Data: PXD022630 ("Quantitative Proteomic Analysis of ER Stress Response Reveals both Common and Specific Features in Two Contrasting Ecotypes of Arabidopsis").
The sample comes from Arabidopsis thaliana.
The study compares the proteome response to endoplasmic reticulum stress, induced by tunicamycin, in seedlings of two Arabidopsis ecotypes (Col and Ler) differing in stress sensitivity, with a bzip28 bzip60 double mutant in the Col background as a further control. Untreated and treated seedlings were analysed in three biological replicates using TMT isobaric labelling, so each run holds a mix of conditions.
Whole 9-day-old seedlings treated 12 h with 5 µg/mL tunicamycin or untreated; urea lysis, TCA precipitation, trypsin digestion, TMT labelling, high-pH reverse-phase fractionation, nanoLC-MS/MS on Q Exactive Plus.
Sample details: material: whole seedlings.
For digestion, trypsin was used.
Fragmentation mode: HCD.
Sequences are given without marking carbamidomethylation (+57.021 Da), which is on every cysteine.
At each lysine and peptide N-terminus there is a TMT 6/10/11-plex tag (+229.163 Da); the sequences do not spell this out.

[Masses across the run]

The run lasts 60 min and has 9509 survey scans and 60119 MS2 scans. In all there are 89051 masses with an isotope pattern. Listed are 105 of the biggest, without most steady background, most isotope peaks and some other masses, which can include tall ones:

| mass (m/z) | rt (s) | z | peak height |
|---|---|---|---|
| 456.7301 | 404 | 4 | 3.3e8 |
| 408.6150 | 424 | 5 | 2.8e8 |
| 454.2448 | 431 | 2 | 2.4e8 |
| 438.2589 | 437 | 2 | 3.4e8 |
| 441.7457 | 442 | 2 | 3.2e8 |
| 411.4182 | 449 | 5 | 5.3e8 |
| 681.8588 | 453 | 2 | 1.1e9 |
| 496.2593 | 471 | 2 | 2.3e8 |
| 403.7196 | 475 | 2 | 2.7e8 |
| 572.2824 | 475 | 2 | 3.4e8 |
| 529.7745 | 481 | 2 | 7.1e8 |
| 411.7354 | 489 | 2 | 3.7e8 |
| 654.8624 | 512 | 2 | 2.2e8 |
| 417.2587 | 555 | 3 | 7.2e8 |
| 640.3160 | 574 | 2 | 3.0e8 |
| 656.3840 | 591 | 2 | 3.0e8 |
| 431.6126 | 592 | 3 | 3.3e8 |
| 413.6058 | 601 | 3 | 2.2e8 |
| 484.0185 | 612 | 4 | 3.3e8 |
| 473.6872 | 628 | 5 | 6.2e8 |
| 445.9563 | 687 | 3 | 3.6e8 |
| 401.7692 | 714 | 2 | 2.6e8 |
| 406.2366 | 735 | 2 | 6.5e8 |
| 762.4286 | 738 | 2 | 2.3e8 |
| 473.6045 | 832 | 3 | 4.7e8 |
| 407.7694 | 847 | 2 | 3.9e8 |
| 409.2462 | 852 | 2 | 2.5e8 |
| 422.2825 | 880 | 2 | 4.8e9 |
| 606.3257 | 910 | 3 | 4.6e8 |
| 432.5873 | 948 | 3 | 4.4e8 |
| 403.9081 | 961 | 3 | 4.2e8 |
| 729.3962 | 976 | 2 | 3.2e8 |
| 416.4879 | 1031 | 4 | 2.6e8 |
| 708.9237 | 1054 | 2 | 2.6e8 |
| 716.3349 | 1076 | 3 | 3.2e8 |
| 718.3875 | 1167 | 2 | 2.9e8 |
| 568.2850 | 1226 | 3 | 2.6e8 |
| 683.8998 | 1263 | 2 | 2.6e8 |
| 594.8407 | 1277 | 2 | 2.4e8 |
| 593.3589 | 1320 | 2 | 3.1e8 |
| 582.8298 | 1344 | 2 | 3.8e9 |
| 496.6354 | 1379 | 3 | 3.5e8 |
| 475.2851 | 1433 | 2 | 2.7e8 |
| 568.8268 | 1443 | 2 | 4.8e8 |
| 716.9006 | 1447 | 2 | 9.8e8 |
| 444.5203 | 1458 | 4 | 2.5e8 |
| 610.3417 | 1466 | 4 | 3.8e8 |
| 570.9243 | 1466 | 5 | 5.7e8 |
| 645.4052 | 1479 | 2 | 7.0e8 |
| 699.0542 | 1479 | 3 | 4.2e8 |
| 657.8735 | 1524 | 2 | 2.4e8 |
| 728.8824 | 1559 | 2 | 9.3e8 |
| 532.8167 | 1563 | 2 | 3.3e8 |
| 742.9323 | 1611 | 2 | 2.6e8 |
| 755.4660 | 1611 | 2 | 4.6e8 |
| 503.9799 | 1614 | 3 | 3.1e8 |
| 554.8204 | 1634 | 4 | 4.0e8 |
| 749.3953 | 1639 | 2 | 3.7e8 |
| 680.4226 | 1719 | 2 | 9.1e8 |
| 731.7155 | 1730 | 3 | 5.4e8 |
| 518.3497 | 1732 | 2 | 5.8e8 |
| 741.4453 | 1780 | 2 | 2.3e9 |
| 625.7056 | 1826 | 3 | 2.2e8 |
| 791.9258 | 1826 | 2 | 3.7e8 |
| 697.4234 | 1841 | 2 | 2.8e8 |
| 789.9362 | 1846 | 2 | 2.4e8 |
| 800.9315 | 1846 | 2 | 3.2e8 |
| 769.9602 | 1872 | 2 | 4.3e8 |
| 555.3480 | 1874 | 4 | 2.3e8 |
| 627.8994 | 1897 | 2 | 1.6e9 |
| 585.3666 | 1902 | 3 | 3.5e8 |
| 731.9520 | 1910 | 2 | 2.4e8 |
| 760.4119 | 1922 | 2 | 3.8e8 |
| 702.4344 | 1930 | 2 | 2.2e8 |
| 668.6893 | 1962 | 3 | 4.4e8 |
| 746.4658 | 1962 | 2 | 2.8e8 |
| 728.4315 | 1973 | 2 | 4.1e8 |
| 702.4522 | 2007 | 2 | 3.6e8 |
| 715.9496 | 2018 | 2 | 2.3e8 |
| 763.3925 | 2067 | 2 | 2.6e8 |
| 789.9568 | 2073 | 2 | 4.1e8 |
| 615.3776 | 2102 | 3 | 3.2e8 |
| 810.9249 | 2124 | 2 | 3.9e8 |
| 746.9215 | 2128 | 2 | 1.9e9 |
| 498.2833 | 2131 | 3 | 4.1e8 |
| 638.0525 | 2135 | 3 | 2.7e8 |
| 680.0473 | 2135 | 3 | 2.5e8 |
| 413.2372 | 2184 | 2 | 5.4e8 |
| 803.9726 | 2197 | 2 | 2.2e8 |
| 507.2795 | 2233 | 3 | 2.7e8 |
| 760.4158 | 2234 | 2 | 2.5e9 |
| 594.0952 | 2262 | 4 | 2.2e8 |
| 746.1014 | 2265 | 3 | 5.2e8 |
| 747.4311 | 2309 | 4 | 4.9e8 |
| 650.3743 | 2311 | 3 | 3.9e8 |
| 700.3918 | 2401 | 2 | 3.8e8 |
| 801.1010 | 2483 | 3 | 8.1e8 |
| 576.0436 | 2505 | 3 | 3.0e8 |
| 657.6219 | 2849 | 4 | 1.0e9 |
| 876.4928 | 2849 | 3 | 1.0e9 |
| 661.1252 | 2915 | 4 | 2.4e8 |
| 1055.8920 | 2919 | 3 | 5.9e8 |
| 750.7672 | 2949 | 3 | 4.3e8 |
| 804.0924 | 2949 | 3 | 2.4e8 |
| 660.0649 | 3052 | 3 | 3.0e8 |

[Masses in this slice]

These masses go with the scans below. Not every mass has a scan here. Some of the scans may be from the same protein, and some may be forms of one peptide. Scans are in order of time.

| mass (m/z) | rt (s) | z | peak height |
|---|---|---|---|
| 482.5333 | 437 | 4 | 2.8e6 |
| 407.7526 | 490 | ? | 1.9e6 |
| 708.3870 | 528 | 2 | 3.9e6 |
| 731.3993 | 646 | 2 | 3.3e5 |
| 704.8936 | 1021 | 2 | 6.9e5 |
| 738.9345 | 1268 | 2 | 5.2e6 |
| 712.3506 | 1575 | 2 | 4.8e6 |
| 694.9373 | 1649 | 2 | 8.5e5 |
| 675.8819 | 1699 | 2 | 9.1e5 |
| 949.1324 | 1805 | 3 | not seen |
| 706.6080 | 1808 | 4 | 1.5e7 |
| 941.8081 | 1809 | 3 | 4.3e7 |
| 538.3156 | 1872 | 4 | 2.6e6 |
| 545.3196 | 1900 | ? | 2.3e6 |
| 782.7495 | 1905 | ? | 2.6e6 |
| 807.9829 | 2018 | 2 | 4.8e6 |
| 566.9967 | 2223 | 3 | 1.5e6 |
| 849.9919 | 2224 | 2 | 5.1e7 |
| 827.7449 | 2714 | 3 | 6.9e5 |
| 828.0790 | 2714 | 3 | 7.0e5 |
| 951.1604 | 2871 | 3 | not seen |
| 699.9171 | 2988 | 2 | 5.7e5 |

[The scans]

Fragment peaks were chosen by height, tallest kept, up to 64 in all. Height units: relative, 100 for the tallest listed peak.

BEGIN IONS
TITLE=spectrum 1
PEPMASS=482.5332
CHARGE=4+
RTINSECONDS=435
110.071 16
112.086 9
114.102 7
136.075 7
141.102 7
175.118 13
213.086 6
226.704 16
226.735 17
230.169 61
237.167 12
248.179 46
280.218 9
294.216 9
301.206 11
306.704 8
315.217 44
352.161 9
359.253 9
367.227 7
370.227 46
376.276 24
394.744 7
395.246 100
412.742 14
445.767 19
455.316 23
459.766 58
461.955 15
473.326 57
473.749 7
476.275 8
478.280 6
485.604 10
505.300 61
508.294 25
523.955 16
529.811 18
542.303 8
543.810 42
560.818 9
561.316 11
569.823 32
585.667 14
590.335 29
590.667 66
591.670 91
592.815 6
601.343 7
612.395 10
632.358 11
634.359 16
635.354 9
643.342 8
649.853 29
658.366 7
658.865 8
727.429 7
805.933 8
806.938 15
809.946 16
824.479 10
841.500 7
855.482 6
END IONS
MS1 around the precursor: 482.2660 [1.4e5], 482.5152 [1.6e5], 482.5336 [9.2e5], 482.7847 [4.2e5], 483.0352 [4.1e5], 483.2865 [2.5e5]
Peptide: KSDEPAPDRPK (99%)
From: Ribosome biogenesis protein BRX1 homolog 2 (BRIX1-2, Q9C928)
Annotation: 376.276 y1 +K, 473.326 y2 +P, 237.167 y2++, 315.217 y3++ +R, 841.500 y5 +PD, 505.300 y7++ +PA, 569.823 y8++ +E, 294.216 b1++ +K, 395.246 b3++ +SD, 459.766 b4++ +E, 508.294 b5++ +P, 543.810 b6++ +A, 649.853 b8++ +PD, 485.604 b9+++ +R, 359.253 y1-NH3, 455.316 y2-H2O, 612.395 y3-NH3, 306.704 y3-NH3++, 727.429 y4-NH3, 824.479 y5-NH3, 412.742 y5-NH3++, 560.818 y8-H2O++, 561.316 y8-NH3++, 478.280 precursor-NH3++++, 213.086 int(PD), 112.086 Imm-R-NH3, 230.169 cleaved tag

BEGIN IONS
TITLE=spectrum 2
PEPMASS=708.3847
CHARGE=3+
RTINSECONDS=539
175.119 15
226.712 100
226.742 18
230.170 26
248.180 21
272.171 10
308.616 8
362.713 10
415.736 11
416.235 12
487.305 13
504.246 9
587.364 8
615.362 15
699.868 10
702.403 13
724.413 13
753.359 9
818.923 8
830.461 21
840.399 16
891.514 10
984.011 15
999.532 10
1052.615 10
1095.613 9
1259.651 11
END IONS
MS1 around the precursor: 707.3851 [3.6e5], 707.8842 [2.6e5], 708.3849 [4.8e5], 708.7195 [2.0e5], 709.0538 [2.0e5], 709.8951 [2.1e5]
Peptide: GLSQSQQAGEIAPAQRPR (90%)
From: Mediator of RNA polymerase II transcription subunit 14 (MED14, Q9SR02)
Annotation: 175.119 y1 +R, 272.171 y2 +P, 724.413 y6, 362.713 y6++, 818.923 y15++, 487.305 b3 +GLS, 615.362 b4 +Q, 702.403 b5 +S, 830.461 b6 +Q, 891.514 y8-NH3, 587.364 a4, 230.170 cleaved tag

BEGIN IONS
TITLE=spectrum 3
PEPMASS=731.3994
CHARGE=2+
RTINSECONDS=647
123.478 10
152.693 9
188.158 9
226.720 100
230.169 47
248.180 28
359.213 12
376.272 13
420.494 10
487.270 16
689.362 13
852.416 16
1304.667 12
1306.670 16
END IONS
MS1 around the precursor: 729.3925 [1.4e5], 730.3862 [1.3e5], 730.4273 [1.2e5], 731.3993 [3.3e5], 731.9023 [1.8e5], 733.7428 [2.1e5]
Peptide: EQTTYYAK (99%)
From: Probable mitochondrial-processing peptidase subunit beta, mitochondrial (MPPbeta, Q42290)
Annotation: 376.272 y1 +K, 359.213 b1 +E, 487.270 b2 +Q, 689.362 b4 +TT, 852.416 b5 +Y, 230.169 cleaved tag

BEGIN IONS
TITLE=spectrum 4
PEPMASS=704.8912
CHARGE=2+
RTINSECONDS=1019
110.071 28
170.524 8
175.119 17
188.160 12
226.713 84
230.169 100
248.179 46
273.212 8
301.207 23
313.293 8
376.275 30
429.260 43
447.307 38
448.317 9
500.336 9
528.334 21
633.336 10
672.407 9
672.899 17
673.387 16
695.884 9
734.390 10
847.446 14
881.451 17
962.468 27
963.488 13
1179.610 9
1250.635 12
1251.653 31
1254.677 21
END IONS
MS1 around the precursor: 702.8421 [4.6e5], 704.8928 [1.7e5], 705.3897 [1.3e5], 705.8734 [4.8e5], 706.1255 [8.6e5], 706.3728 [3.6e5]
Peptide: AQVFGDDAK (99%)
From: Myosin-1 (VIII-1, Q9LHE9)
Annotation: 376.275 y1 +K, 447.307 y2 +A, 734.390 y5 +GDD, 881.451 y6 +F, 301.207 b1 +A, 429.260 b2 +Q, 528.334 b3 +V, 847.446 b6 +FGD, 962.468 b7 +D, 963.488 y7-NH3, 273.212 a1, 500.336 a3, 695.884 precursor-H2O++, 230.169 cleaved tag, 448.317 y2 M+1

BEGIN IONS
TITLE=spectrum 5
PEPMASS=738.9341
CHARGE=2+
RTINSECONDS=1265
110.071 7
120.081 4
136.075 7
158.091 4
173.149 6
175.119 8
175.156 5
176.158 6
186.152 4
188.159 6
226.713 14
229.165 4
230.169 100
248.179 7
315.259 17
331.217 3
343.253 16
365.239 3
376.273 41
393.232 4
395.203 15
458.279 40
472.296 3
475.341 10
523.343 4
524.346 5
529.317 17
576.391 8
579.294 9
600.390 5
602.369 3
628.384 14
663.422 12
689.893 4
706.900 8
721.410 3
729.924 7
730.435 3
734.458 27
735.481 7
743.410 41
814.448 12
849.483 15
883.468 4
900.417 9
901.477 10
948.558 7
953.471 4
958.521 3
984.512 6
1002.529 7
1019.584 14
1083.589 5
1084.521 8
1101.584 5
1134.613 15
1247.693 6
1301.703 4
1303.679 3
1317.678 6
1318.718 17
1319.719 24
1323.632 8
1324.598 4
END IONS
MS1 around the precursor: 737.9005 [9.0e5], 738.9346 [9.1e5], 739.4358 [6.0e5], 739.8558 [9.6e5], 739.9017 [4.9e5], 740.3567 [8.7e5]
Peptide: IDAVDASTVK (99%)
From: Probable mitochondrial-processing peptidase subunit beta, mitochondrial (MPPbeta, Q42290)
Annotation: 376.273 y1 +K, 475.341 y2 +V, 576.391 y3 +T, 663.422 y4 +S, 734.458 y5 +A, 849.483 y6 +D, 948.558 y7 +V, 1019.584 y8 +A, 1134.613 y9 +D, 343.253 b1 +I, 458.279 b2 +D, 529.317 b3 +A, 628.384 b4 +V, 743.410 b5 +D, 814.448 b6 +A, 901.477 b7 +S, 1002.529 b8 +T, 1101.584 b9 +V, 883.468 b7-H2O, 984.512 b8-H2O, 1083.589 b9-H2O, 315.259 a1, 600.390 a4, 729.924 precursor-H2O++, 230.169 cleaved tag, 730.435 precursor-H2O++ M+1

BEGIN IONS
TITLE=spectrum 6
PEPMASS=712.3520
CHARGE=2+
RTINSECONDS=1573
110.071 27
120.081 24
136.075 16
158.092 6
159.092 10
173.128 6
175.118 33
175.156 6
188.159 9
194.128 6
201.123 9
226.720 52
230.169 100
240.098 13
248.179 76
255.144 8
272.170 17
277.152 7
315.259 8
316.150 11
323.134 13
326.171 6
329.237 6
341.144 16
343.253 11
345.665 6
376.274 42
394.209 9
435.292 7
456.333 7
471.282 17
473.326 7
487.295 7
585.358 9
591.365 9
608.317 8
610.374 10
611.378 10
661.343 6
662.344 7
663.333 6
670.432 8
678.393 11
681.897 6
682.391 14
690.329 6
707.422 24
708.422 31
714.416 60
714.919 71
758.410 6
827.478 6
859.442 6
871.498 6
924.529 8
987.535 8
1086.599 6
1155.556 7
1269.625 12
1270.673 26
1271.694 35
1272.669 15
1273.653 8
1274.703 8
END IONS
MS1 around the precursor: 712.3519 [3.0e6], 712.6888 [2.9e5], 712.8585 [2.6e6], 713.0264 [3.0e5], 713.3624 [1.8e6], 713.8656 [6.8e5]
Peptide: NWMTFNEPR (90%)
From: Beta-glucosidase 43 (BGLU43, Q9LV34) (or a close relative)
Annotation: 175.118 y1 +R, 272.170 y2 +P, 662.344 y5 +FNE, 661.343 b3 +NWM, 158.092 y1-NH3, 255.144 y2-NH3, 120.081 Imm-F, 159.092 Imm-W, 230.169 cleaved tag

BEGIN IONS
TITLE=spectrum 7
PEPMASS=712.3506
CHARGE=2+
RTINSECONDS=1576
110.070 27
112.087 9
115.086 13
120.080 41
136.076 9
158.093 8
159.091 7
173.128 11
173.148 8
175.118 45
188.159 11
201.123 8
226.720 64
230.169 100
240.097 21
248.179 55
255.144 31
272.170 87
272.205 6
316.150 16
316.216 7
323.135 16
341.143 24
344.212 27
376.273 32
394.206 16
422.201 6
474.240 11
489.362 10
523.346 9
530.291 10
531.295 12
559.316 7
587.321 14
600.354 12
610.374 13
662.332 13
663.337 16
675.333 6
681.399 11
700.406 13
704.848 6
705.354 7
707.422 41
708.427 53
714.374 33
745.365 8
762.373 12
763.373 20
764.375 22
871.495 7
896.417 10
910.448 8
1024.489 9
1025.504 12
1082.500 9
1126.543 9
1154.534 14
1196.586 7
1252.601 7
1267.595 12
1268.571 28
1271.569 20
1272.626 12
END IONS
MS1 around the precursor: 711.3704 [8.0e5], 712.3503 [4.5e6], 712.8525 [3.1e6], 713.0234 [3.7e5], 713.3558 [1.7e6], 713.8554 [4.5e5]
Same precursor as scan 6 and at about the same time. The peaks in common include that scan's y1, y2 and y5.
Peptide: NWMTFNEPR (99%)
From: Beta-glucosidase 43 (BGLU43, Q9LV34) (or a close relative)
Annotation: 175.118 y1 +R, 272.170 y2 +P, 662.332 y5 +FNE, 763.373 y6 +T, 344.212 b1 +N, 530.291 b2 +W, 762.373 b4 +MT, 158.093 y1-NH3, 255.144 y2-NH3, 745.365 b4-NH3, 316.216 a1, 323.135 int(NEP-H2O), 341.143 int(NEP), 112.087 Imm-R-NH3, 120.080 Imm-F, 159.091 Imm-W, 230.169 cleaved tag

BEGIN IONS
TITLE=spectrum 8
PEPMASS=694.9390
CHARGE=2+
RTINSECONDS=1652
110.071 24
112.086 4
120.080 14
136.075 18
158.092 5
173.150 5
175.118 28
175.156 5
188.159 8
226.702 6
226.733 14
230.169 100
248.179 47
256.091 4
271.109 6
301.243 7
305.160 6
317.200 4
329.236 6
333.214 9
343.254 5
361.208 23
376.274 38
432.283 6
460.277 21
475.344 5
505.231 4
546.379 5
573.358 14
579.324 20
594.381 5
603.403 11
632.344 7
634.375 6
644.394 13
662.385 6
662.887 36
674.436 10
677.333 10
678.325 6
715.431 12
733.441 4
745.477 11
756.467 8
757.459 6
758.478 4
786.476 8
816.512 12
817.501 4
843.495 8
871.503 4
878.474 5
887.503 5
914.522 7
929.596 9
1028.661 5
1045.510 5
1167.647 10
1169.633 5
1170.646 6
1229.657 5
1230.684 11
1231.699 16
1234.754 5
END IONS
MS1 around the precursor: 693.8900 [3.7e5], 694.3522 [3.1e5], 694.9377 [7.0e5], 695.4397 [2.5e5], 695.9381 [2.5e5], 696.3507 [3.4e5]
Peptide: MVIAAAGAVK (99%)
From: Probable mitochondrial-processing peptidase subunit beta, mitochondrial (MPPbeta, Q42290)
Annotation: 376.274 y1 +K, 475.344 y2 +V, 546.379 y3 +A, 603.403 y4 +G, 674.436 y5 +A, 745.477 y6 +A, 816.512 y7 +A, 929.596 y8 +I, 1028.661 y9 +V, 361.208 b1 +M, 460.277 b2 +V, 573.358 b3 +I, 644.394 b4 +A, 715.431 b5 +A, 786.476 b6 +A, 843.495 b7 +G, 914.522 b8 +A, 333.214 a1, 432.283 a2, 758.478 a6, 230.169 cleaved tag

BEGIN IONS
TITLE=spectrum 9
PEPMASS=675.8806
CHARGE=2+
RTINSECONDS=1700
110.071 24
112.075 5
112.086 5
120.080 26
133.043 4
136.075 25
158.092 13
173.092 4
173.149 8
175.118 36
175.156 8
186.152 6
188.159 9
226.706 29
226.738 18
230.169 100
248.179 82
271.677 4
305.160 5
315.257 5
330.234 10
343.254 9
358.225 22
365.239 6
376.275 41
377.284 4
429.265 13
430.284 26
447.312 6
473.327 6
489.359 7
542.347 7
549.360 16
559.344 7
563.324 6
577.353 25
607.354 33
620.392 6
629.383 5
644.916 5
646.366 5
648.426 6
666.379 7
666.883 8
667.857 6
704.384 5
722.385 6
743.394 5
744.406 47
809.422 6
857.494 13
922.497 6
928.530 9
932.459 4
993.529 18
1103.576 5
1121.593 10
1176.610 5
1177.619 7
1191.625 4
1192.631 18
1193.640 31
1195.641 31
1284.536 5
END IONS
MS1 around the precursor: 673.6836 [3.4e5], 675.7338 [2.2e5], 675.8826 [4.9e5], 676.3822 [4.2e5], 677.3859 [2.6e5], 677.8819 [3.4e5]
Peptide: QALSDLATFR (99%)
From: hypothetical protein (AT9943_LOCUS17657, A0A7G2F3V5)
Annotation: 175.118 y1 +R, 607.354 y5, 722.385 y6 +D, 809.422 y7 +S, 922.497 y8 +L, 993.529 y9 +A, 358.225 b1 +Q, 429.265 b2 +A, 542.347 b3 +L, 629.383 b4 +S, 744.406 b5 +D, 857.494 b6 +L, 928.530 b7 +A, 158.092 y1-NH3, 305.160 y2-NH3, 704.384 y6-H2O, 330.234 a1, 666.883 precursor-H2O++, 112.086 Imm-R-NH3, 120.080 Imm-F, 230.169 cleaved tag

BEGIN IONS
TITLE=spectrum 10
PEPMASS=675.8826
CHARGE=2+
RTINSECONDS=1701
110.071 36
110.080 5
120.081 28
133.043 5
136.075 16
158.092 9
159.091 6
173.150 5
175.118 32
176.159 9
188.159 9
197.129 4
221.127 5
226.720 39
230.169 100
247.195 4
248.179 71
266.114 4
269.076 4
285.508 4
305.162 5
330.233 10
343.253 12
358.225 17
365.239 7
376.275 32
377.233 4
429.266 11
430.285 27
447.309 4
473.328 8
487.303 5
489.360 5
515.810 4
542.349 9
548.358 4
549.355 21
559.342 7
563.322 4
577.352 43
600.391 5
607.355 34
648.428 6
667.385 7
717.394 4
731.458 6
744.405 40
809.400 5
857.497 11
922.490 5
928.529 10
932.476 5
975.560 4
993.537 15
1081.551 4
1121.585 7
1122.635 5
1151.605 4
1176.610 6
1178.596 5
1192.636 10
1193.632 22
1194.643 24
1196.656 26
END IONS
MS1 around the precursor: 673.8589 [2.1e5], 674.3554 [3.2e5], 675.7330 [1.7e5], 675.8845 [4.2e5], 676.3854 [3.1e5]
Same precursor as scan 9 and at about the same time. Recurring here: that scan's b3, b5, b6, b7, y1, y5, y8 and y9.
Peptide: QALSDLATFR (99%)
From: hypothetical protein (AT9943_LOCUS17657, A0A7G2F3V5)
Annotation: 175.118 y1 +R, 607.355 y5, 809.400 y7 +SD, 922.490 y8 +L, 993.537 y9 +A, 358.225 b1 +Q, 429.266 b2 +A, 542.349 b3 +L, 744.405 b5 +SD, 857.497 b6 +L, 928.529 b7 +A, 1176.610 b9 +TF, 158.092 y1-NH3, 305.162 y2-NH3, 330.233 a1, 667.385 precursor-NH3++, 120.081 Imm-F, 230.169 cleaved tag

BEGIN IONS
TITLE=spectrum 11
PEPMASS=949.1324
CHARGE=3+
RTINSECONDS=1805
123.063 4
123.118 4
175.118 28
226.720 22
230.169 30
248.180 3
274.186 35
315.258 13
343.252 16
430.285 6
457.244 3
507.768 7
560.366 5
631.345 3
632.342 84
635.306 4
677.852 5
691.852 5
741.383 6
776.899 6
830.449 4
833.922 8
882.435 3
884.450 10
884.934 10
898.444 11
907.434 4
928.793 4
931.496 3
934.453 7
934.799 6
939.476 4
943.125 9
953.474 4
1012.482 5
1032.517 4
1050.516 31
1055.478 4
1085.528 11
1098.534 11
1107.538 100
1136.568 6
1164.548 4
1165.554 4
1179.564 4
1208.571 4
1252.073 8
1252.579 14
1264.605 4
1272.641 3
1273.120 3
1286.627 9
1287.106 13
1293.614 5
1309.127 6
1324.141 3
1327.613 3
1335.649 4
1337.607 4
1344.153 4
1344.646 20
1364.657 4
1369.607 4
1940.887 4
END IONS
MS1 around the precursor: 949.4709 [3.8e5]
Peptide: not identified

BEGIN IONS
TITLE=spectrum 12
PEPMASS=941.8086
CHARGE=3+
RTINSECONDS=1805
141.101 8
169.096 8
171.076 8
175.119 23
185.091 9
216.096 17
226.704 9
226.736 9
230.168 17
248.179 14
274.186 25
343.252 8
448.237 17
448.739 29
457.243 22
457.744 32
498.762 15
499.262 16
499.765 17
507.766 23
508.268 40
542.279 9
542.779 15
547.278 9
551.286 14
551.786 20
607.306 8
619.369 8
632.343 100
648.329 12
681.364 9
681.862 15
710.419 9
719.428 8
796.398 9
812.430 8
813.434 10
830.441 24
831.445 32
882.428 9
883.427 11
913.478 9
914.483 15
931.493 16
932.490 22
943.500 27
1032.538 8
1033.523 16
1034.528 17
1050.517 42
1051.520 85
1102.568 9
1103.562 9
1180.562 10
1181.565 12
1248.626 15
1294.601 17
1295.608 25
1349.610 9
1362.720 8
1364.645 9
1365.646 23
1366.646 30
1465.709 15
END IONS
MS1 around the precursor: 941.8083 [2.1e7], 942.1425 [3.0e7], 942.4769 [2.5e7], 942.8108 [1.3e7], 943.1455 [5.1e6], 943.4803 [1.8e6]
Peptide: LSSDPTTTSQLVANEPASFTGSEVR (99%)
From: Probable mitochondrial-processing peptidase subunit beta, mitochondrial (MPPbeta, Q42290)
Annotation: 175.119 y1 +R, 274.186 y2 +V, 547.278 y5 +GSE, 648.329 y6 +T, 882.428 y8 +SF, 1050.517 y10 +PA, 1364.645 y13 +ANE, 343.252 b1 +L, 632.343 b4 +SSD, 830.441 b6 +PT, 931.493 b7 +T, 1032.538 b8 +T, 812.430 b6-H2O, 913.478 b7-H2O, 230.168 cleaved tag

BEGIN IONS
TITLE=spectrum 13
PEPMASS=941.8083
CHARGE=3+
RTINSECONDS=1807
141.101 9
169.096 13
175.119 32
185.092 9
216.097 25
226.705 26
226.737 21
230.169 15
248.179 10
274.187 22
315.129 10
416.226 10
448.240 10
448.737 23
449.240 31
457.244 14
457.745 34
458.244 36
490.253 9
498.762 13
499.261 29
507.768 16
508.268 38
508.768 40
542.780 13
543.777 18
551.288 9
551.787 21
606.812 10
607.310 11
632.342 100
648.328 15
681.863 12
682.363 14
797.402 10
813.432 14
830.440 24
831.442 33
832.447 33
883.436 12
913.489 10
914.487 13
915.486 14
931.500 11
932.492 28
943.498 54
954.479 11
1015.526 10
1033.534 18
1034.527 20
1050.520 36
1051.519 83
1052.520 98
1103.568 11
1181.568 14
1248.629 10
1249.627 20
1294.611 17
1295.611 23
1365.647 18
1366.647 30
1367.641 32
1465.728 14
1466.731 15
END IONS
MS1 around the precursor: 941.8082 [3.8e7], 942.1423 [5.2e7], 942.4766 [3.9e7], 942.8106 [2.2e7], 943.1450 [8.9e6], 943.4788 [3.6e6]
Same precursor as scan 12 and at about the same time. Recurring here: that scan's b4, b6, b7, y1, y2, y6 and y10.
Peptide: LSSDPTTTSQLVANEPASFTGSEVR (90%)
From: Probable mitochondrial-processing peptidase subunit beta, mitochondrial (MPPbeta, Q42290)
Annotation: 175.119 y1 +R, 274.187 y2 +V, 490.253 y4 +SE, 648.328 y6 +TG, 1050.520 y10, 632.342 b4, 830.440 b6 +PT, 931.500 b7 +T, 913.489 b7-H2O, 230.169 cleaved tag

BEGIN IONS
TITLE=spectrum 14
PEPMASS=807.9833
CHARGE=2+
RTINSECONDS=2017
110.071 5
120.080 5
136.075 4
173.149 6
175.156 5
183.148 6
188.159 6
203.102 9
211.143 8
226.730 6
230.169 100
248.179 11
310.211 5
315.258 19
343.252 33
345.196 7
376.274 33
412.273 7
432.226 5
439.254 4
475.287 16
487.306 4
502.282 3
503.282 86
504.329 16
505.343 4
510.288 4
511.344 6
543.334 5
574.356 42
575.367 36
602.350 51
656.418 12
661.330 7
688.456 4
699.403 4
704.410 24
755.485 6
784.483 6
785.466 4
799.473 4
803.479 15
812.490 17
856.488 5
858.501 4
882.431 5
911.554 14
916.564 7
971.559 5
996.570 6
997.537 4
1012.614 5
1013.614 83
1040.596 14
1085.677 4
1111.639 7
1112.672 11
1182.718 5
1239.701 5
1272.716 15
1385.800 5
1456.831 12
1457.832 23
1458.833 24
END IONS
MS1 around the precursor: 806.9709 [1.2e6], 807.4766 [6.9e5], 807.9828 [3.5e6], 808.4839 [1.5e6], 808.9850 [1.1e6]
Peptide: LCVPLVEAQK (99%)
From: hypothetical protein (AT9943_LOCUS17657, A0A7G2F3V5)
Annotation: 376.274 y1 +K, 504.329 y2 +Q, 575.367 y3 +A, 704.410 y4 +E, 803.479 y5 +V, 916.564 y6 +L, 1013.614 y7 +P, 1112.672 y8 +V, 1272.716 y9 +C, 343.252 b1 +L, 503.282 b2 +C, 602.350 b3 +V, 699.403 b4 +P, 812.490 b5 +L, 911.554 b6 +V, 1040.596 b7 +E, 1111.639 b8 +A, 1239.701 b9 +Q, 487.306 y2-NH3, 785.466 y5-H2O, 315.258 a1, 475.287 a2, 574.356 a3, 784.483 a5, 1012.614 a7, 799.473 precursor-NH3++, 183.148 int(PL-CO), 211.143 int(PL), 310.211 int(VPL), 439.254 int(PLVE), 510.288 int(PLVEA), 230.169 cleaved tag

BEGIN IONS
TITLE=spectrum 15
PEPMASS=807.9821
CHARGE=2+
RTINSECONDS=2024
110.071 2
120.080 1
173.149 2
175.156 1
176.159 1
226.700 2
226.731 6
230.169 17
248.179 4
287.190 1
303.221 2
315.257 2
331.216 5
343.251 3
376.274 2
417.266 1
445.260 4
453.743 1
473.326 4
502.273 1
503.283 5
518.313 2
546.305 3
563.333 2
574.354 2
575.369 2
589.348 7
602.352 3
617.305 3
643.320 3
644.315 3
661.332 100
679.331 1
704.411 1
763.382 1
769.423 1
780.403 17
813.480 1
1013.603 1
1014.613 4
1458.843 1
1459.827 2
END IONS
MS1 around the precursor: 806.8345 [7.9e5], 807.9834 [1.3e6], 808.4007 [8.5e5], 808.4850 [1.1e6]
Same precursor as scan 14 and at about the same time. Recurring here: that scan's b1, b2, b3, y1, y3 and y4.
Peptide: LCVPLVEAQK (90%)
From: hypothetical protein (AT9943_LOCUS17657, A0A7G2F3V5)
Annotation: 376.274 y1 +K, 575.369 y3 +AQ, 704.411 y4 +E, 343.251 b1 +L, 503.283 b2 +C, 602.352 b3 +V, 315.257 a1, 574.354 a3, 230.169 cleaved tag

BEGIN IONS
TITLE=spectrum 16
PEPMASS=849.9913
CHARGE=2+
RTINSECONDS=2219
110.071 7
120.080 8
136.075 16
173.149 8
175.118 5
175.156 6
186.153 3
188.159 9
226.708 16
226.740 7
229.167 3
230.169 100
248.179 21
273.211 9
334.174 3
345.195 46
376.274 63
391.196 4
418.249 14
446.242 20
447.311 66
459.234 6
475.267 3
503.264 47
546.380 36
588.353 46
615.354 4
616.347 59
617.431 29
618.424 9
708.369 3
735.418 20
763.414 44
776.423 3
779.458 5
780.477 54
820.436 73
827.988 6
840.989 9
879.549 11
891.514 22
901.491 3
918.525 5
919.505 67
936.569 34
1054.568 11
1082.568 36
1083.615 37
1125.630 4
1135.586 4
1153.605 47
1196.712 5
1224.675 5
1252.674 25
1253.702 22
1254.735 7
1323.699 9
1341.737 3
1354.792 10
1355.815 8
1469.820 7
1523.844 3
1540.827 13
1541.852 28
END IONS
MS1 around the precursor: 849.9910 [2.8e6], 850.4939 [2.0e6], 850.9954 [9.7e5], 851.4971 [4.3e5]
Peptide: DTGLFGVYAVAK (99%)
From: Probable mitochondrial-processing peptidase subunit beta, mitochondrial (MPPbeta, Q42290)
Annotation: 376.274 y1 +K, 447.311 y2 +A, 546.380 y3 +V, 780.477 y5 +YA, 879.549 y6 +V, 936.569 y7 +G, 1196.712 y9 +LF, 1354.792 y11 +TG, 345.195 b1 +D, 446.242 b2 +T, 503.264 b3 +G, 616.347 b4 +L, 763.414 b5 +F, 820.436 b6 +G, 919.505 b7 +V, 1082.568 b8 +Y, 1153.605 b9 +A, 1252.674 b10 +V, 1323.699 b11 +A, 901.491 b7-H2O, 1135.586 b9-H2O, 418.249 a2, 475.267 a3, 588.353 a4, 735.418 a5, 891.514 a7, 1054.568 a8, 1224.675 a10, 840.989 precursor-H2O++, 334.174 int(VYA), 391.196 int(GVYA), 120.080 Imm-F, 136.075 Imm-Y, 230.169 cleaved tag, 1355.815 y11 M+1

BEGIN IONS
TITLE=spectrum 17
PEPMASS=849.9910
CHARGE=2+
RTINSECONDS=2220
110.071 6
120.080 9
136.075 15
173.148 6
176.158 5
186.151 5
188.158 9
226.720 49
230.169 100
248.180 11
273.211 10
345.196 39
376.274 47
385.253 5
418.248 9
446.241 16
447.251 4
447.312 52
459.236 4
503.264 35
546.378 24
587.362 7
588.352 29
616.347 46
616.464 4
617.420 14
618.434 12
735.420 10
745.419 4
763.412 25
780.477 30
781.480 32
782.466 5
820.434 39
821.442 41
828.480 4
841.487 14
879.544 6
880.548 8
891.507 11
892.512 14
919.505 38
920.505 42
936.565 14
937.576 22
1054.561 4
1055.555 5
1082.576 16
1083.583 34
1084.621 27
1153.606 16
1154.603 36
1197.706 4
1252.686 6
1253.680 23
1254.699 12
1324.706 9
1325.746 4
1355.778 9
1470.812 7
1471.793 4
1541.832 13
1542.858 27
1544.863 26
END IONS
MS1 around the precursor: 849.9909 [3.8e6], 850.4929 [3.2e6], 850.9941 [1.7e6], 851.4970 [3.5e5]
Same precursor as scan 16 and at about the same time. Shared peaks include scan 16's b8, b9, y1, y2, y3, y5, y6 and y7.
Peptide: DTGLFGVYAVAK (99%)
From: Probable mitochondrial-processing peptidase subunit beta, mitochondrial (MPPbeta, Q42290)
Annotation: 376.274 y1 +K, 447.312 y2 +A, 546.378 y3 +V, 617.420 y4 +A, 780.477 y5 +Y, 879.544 y6 +V, 936.565 y7 +G, 345.196 b1 +D, 446.241 b2 +T, 503.264 b3 +G, 616.347 b4 +L, 763.412 b5 +F, 820.434 b6 +G, 919.505 b7 +V, 1082.576 b8 +Y, 1153.606 b9 +A, 418.248 a2, 588.352 a4, 735.420 a5, 891.507 a7, 1054.561 a8, 120.080 Imm-F, 136.075 Imm-Y, 230.169 cleaved tag, 447.251 b2 M+1, 821.442 b6 M+1, 920.505 b7 M+1

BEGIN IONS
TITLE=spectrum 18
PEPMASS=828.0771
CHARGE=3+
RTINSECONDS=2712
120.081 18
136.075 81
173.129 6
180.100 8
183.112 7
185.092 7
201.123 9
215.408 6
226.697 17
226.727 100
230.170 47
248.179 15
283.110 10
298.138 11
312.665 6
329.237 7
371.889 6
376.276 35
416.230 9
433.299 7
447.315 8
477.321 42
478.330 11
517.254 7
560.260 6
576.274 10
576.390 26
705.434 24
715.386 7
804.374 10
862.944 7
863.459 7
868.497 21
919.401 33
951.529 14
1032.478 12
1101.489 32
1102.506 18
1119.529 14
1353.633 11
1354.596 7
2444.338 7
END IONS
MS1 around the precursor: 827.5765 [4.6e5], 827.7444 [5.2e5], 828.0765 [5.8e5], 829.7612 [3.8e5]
Peptide: ADCLDDLSYAIM(ox)YEVTK isolated at M+1 (99%)
From: Probable mitochondrial-processing peptidase subunit beta, mitochondrial (MPPbeta, Q42290)
Annotation: 376.276 y1 +K, 477.321 y2 +T, 576.390 y3 +V, 705.434 y4 +E, 868.497 y5 +Y, 416.230 b2 +AD, 576.274 b3 +C, 804.374 b5 +LD, 919.401 b6 +D, 1032.478 b7 +L, 1119.529 b8 +S, 1353.633 b10 +YA, 951.529 y6-CH4SO, 1101.489 b8-H2O, 173.129 int(LS-CO), 183.112 int(LS-H2O), 201.123 int(LS), 136.075 Imm-Y, 230.170 cleaved tag, 478.330 y2 M+1, 1102.506 b8-H2O M+1

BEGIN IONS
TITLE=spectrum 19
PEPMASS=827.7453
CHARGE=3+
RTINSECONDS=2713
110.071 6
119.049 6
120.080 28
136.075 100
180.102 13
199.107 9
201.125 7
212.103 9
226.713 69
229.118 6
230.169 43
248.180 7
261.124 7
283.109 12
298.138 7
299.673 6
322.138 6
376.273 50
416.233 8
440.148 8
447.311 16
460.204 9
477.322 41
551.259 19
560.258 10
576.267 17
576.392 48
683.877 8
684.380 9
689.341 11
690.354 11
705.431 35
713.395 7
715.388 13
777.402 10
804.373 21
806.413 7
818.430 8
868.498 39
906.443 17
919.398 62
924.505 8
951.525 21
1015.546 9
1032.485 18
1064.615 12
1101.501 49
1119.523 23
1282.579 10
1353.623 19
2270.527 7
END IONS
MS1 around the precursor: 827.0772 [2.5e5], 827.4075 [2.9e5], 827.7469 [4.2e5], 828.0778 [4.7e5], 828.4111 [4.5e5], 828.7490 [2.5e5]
Peptide: ADCLDDLSYAIM(ox)YEVTK (99%)
From: Probable mitochondrial-processing peptidase subunit beta, mitochondrial (MPPbeta, Q42290)
Annotation: 376.273 y1 +K, 477.322 y2 +T, 576.392 y3 +V, 705.431 y4 +E, 868.498 y5 +Y, 1015.546 y6 +M(ox), 416.233 b2 +AD, 576.267 b3 +C, 689.341 b4 +L, 804.373 b5 +D, 919.398 b6 +D, 1032.485 b7 +L, 1119.523 b8 +S, 1282.579 b9 +Y, 1353.623 b10 +A, 951.525 y6-CH4SO, 1064.615 y7-CH4SO, 1101.501 b8-H2O, 806.413 precursor-CH4SO+++, 201.125 int(LS), 229.118 int(LD), 261.124 int(IM(ox)), 322.138 int(SYA), 440.148 int(M(ox)YE), 136.075 Imm-Y, 230.169 cleaved tag

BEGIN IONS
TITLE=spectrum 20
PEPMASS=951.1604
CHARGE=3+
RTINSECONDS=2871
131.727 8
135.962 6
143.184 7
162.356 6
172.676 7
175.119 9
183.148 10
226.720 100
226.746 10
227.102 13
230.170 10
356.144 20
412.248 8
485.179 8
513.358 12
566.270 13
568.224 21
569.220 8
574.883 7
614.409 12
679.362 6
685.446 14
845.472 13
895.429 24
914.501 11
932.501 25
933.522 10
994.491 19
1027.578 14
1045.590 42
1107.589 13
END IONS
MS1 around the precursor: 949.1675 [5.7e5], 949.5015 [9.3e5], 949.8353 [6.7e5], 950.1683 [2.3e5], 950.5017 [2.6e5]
Peptide: ALVTACSLPEEETLLVTEVYNNR isolated at M+1 (99%)
From: Ubiquitin carboxyl-terminal hydrolase 8 (UBP8, Q9C585)
Annotation: 175.119 y1 +R, 566.270 y4 +YNN, 895.429 y7 +TEV, 994.491 y8 +V, 1107.589 y9 +L, 513.358 b3 +ALV, 614.409 b4 +T, 685.446 b5 +A, 845.472 b6 +C, 932.501 b7 +S, 1045.590 b8 +L, 914.501 b7-H2O, 1027.578 b8-H2O, 227.102 int(PE), 356.144 int(PEE), 230.170 cleaved tag

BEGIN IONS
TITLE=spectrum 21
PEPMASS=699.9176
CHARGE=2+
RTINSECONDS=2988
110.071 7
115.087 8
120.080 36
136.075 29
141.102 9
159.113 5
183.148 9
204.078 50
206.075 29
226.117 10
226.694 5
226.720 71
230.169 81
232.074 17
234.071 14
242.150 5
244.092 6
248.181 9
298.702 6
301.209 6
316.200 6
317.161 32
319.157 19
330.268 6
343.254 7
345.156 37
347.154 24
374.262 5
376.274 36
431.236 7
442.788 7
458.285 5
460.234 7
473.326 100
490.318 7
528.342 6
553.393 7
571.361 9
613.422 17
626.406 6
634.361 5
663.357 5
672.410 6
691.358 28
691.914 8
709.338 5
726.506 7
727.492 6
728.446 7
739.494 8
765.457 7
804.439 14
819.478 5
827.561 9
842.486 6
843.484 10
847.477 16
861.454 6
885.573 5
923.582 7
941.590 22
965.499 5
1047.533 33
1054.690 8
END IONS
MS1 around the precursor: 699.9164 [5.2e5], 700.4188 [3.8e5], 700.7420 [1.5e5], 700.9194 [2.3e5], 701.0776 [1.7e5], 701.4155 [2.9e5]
Peptide: no confident match

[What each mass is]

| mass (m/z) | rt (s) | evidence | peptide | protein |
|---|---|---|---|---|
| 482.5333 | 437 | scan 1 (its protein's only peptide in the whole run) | KSDEPAPDRPK | BRIX1-2 (rests on one peptide) |
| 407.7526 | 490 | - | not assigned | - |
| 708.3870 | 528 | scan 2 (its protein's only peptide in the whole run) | GLSQSQQAGEIAPAQRPR | MED14 (rests on one peptide) |
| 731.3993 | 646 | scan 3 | EQTTYYAK | MPPbeta |
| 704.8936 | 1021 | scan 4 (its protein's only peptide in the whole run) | AQVFGDDAK | VIII-1 (rests on one peptide) |
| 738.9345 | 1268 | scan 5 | IDAVDASTVK | MPPbeta |
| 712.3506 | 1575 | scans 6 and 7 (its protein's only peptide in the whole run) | NWMTFNEPR | BGLU43 (or a close relative) (rests on one peptide) |
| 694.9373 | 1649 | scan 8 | MVIAAAGAVK | MPPbeta |
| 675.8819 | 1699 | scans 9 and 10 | QALSDLATFR | hypothetical protein (A0A7G2F3V5) |
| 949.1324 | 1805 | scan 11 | not assigned | - |
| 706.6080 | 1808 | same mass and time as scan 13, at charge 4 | LSSDPTTTSQLVANEPASFTGSEVR | MPPbeta |
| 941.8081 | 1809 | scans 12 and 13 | LSSDPTTTSQLVANEPASFTGSEVR | MPPbeta |
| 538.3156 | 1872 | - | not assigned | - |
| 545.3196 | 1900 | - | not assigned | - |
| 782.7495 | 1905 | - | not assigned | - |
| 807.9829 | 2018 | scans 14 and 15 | LCVPLVEAQK | hypothetical protein (A0A7G2F3V5) |
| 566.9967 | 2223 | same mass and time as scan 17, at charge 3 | DTGLFGVYAVAK | MPPbeta |
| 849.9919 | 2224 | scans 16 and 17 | DTGLFGVYAVAK | MPPbeta |
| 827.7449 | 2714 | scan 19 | ADCLDDLSYAIM(ox)YEVTK | MPPbeta |
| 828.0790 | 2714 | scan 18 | ADCLDDLSYAIM(ox)YEVTK isolated at M+1 | MPPbeta |
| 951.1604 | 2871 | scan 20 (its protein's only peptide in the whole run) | ALVTACSLPEEETLLVTEVYNNR isolated at M+1 | UBP8 (rests on one peptide) |
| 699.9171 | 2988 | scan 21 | not assigned | - |

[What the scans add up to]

- Scans 3, 5, 8, 12, 13, 16, 17, 18 and 19: 6 peptides of Probable mitochondrial-processing peptidase subunit beta, mitochondrial (MPPbeta, Q42290). These scans cover residues 177-184, 279-288, 303-327, 401-429 and 484-493 of its 531 residues.
- Scans 9, 10, 14 and 15: 2 peptides of hypothetical protein (AT9943_LOCUS17657, A0A7G2F3V5). These scans cover residues 141-150 and 282-291 of its 948 residues.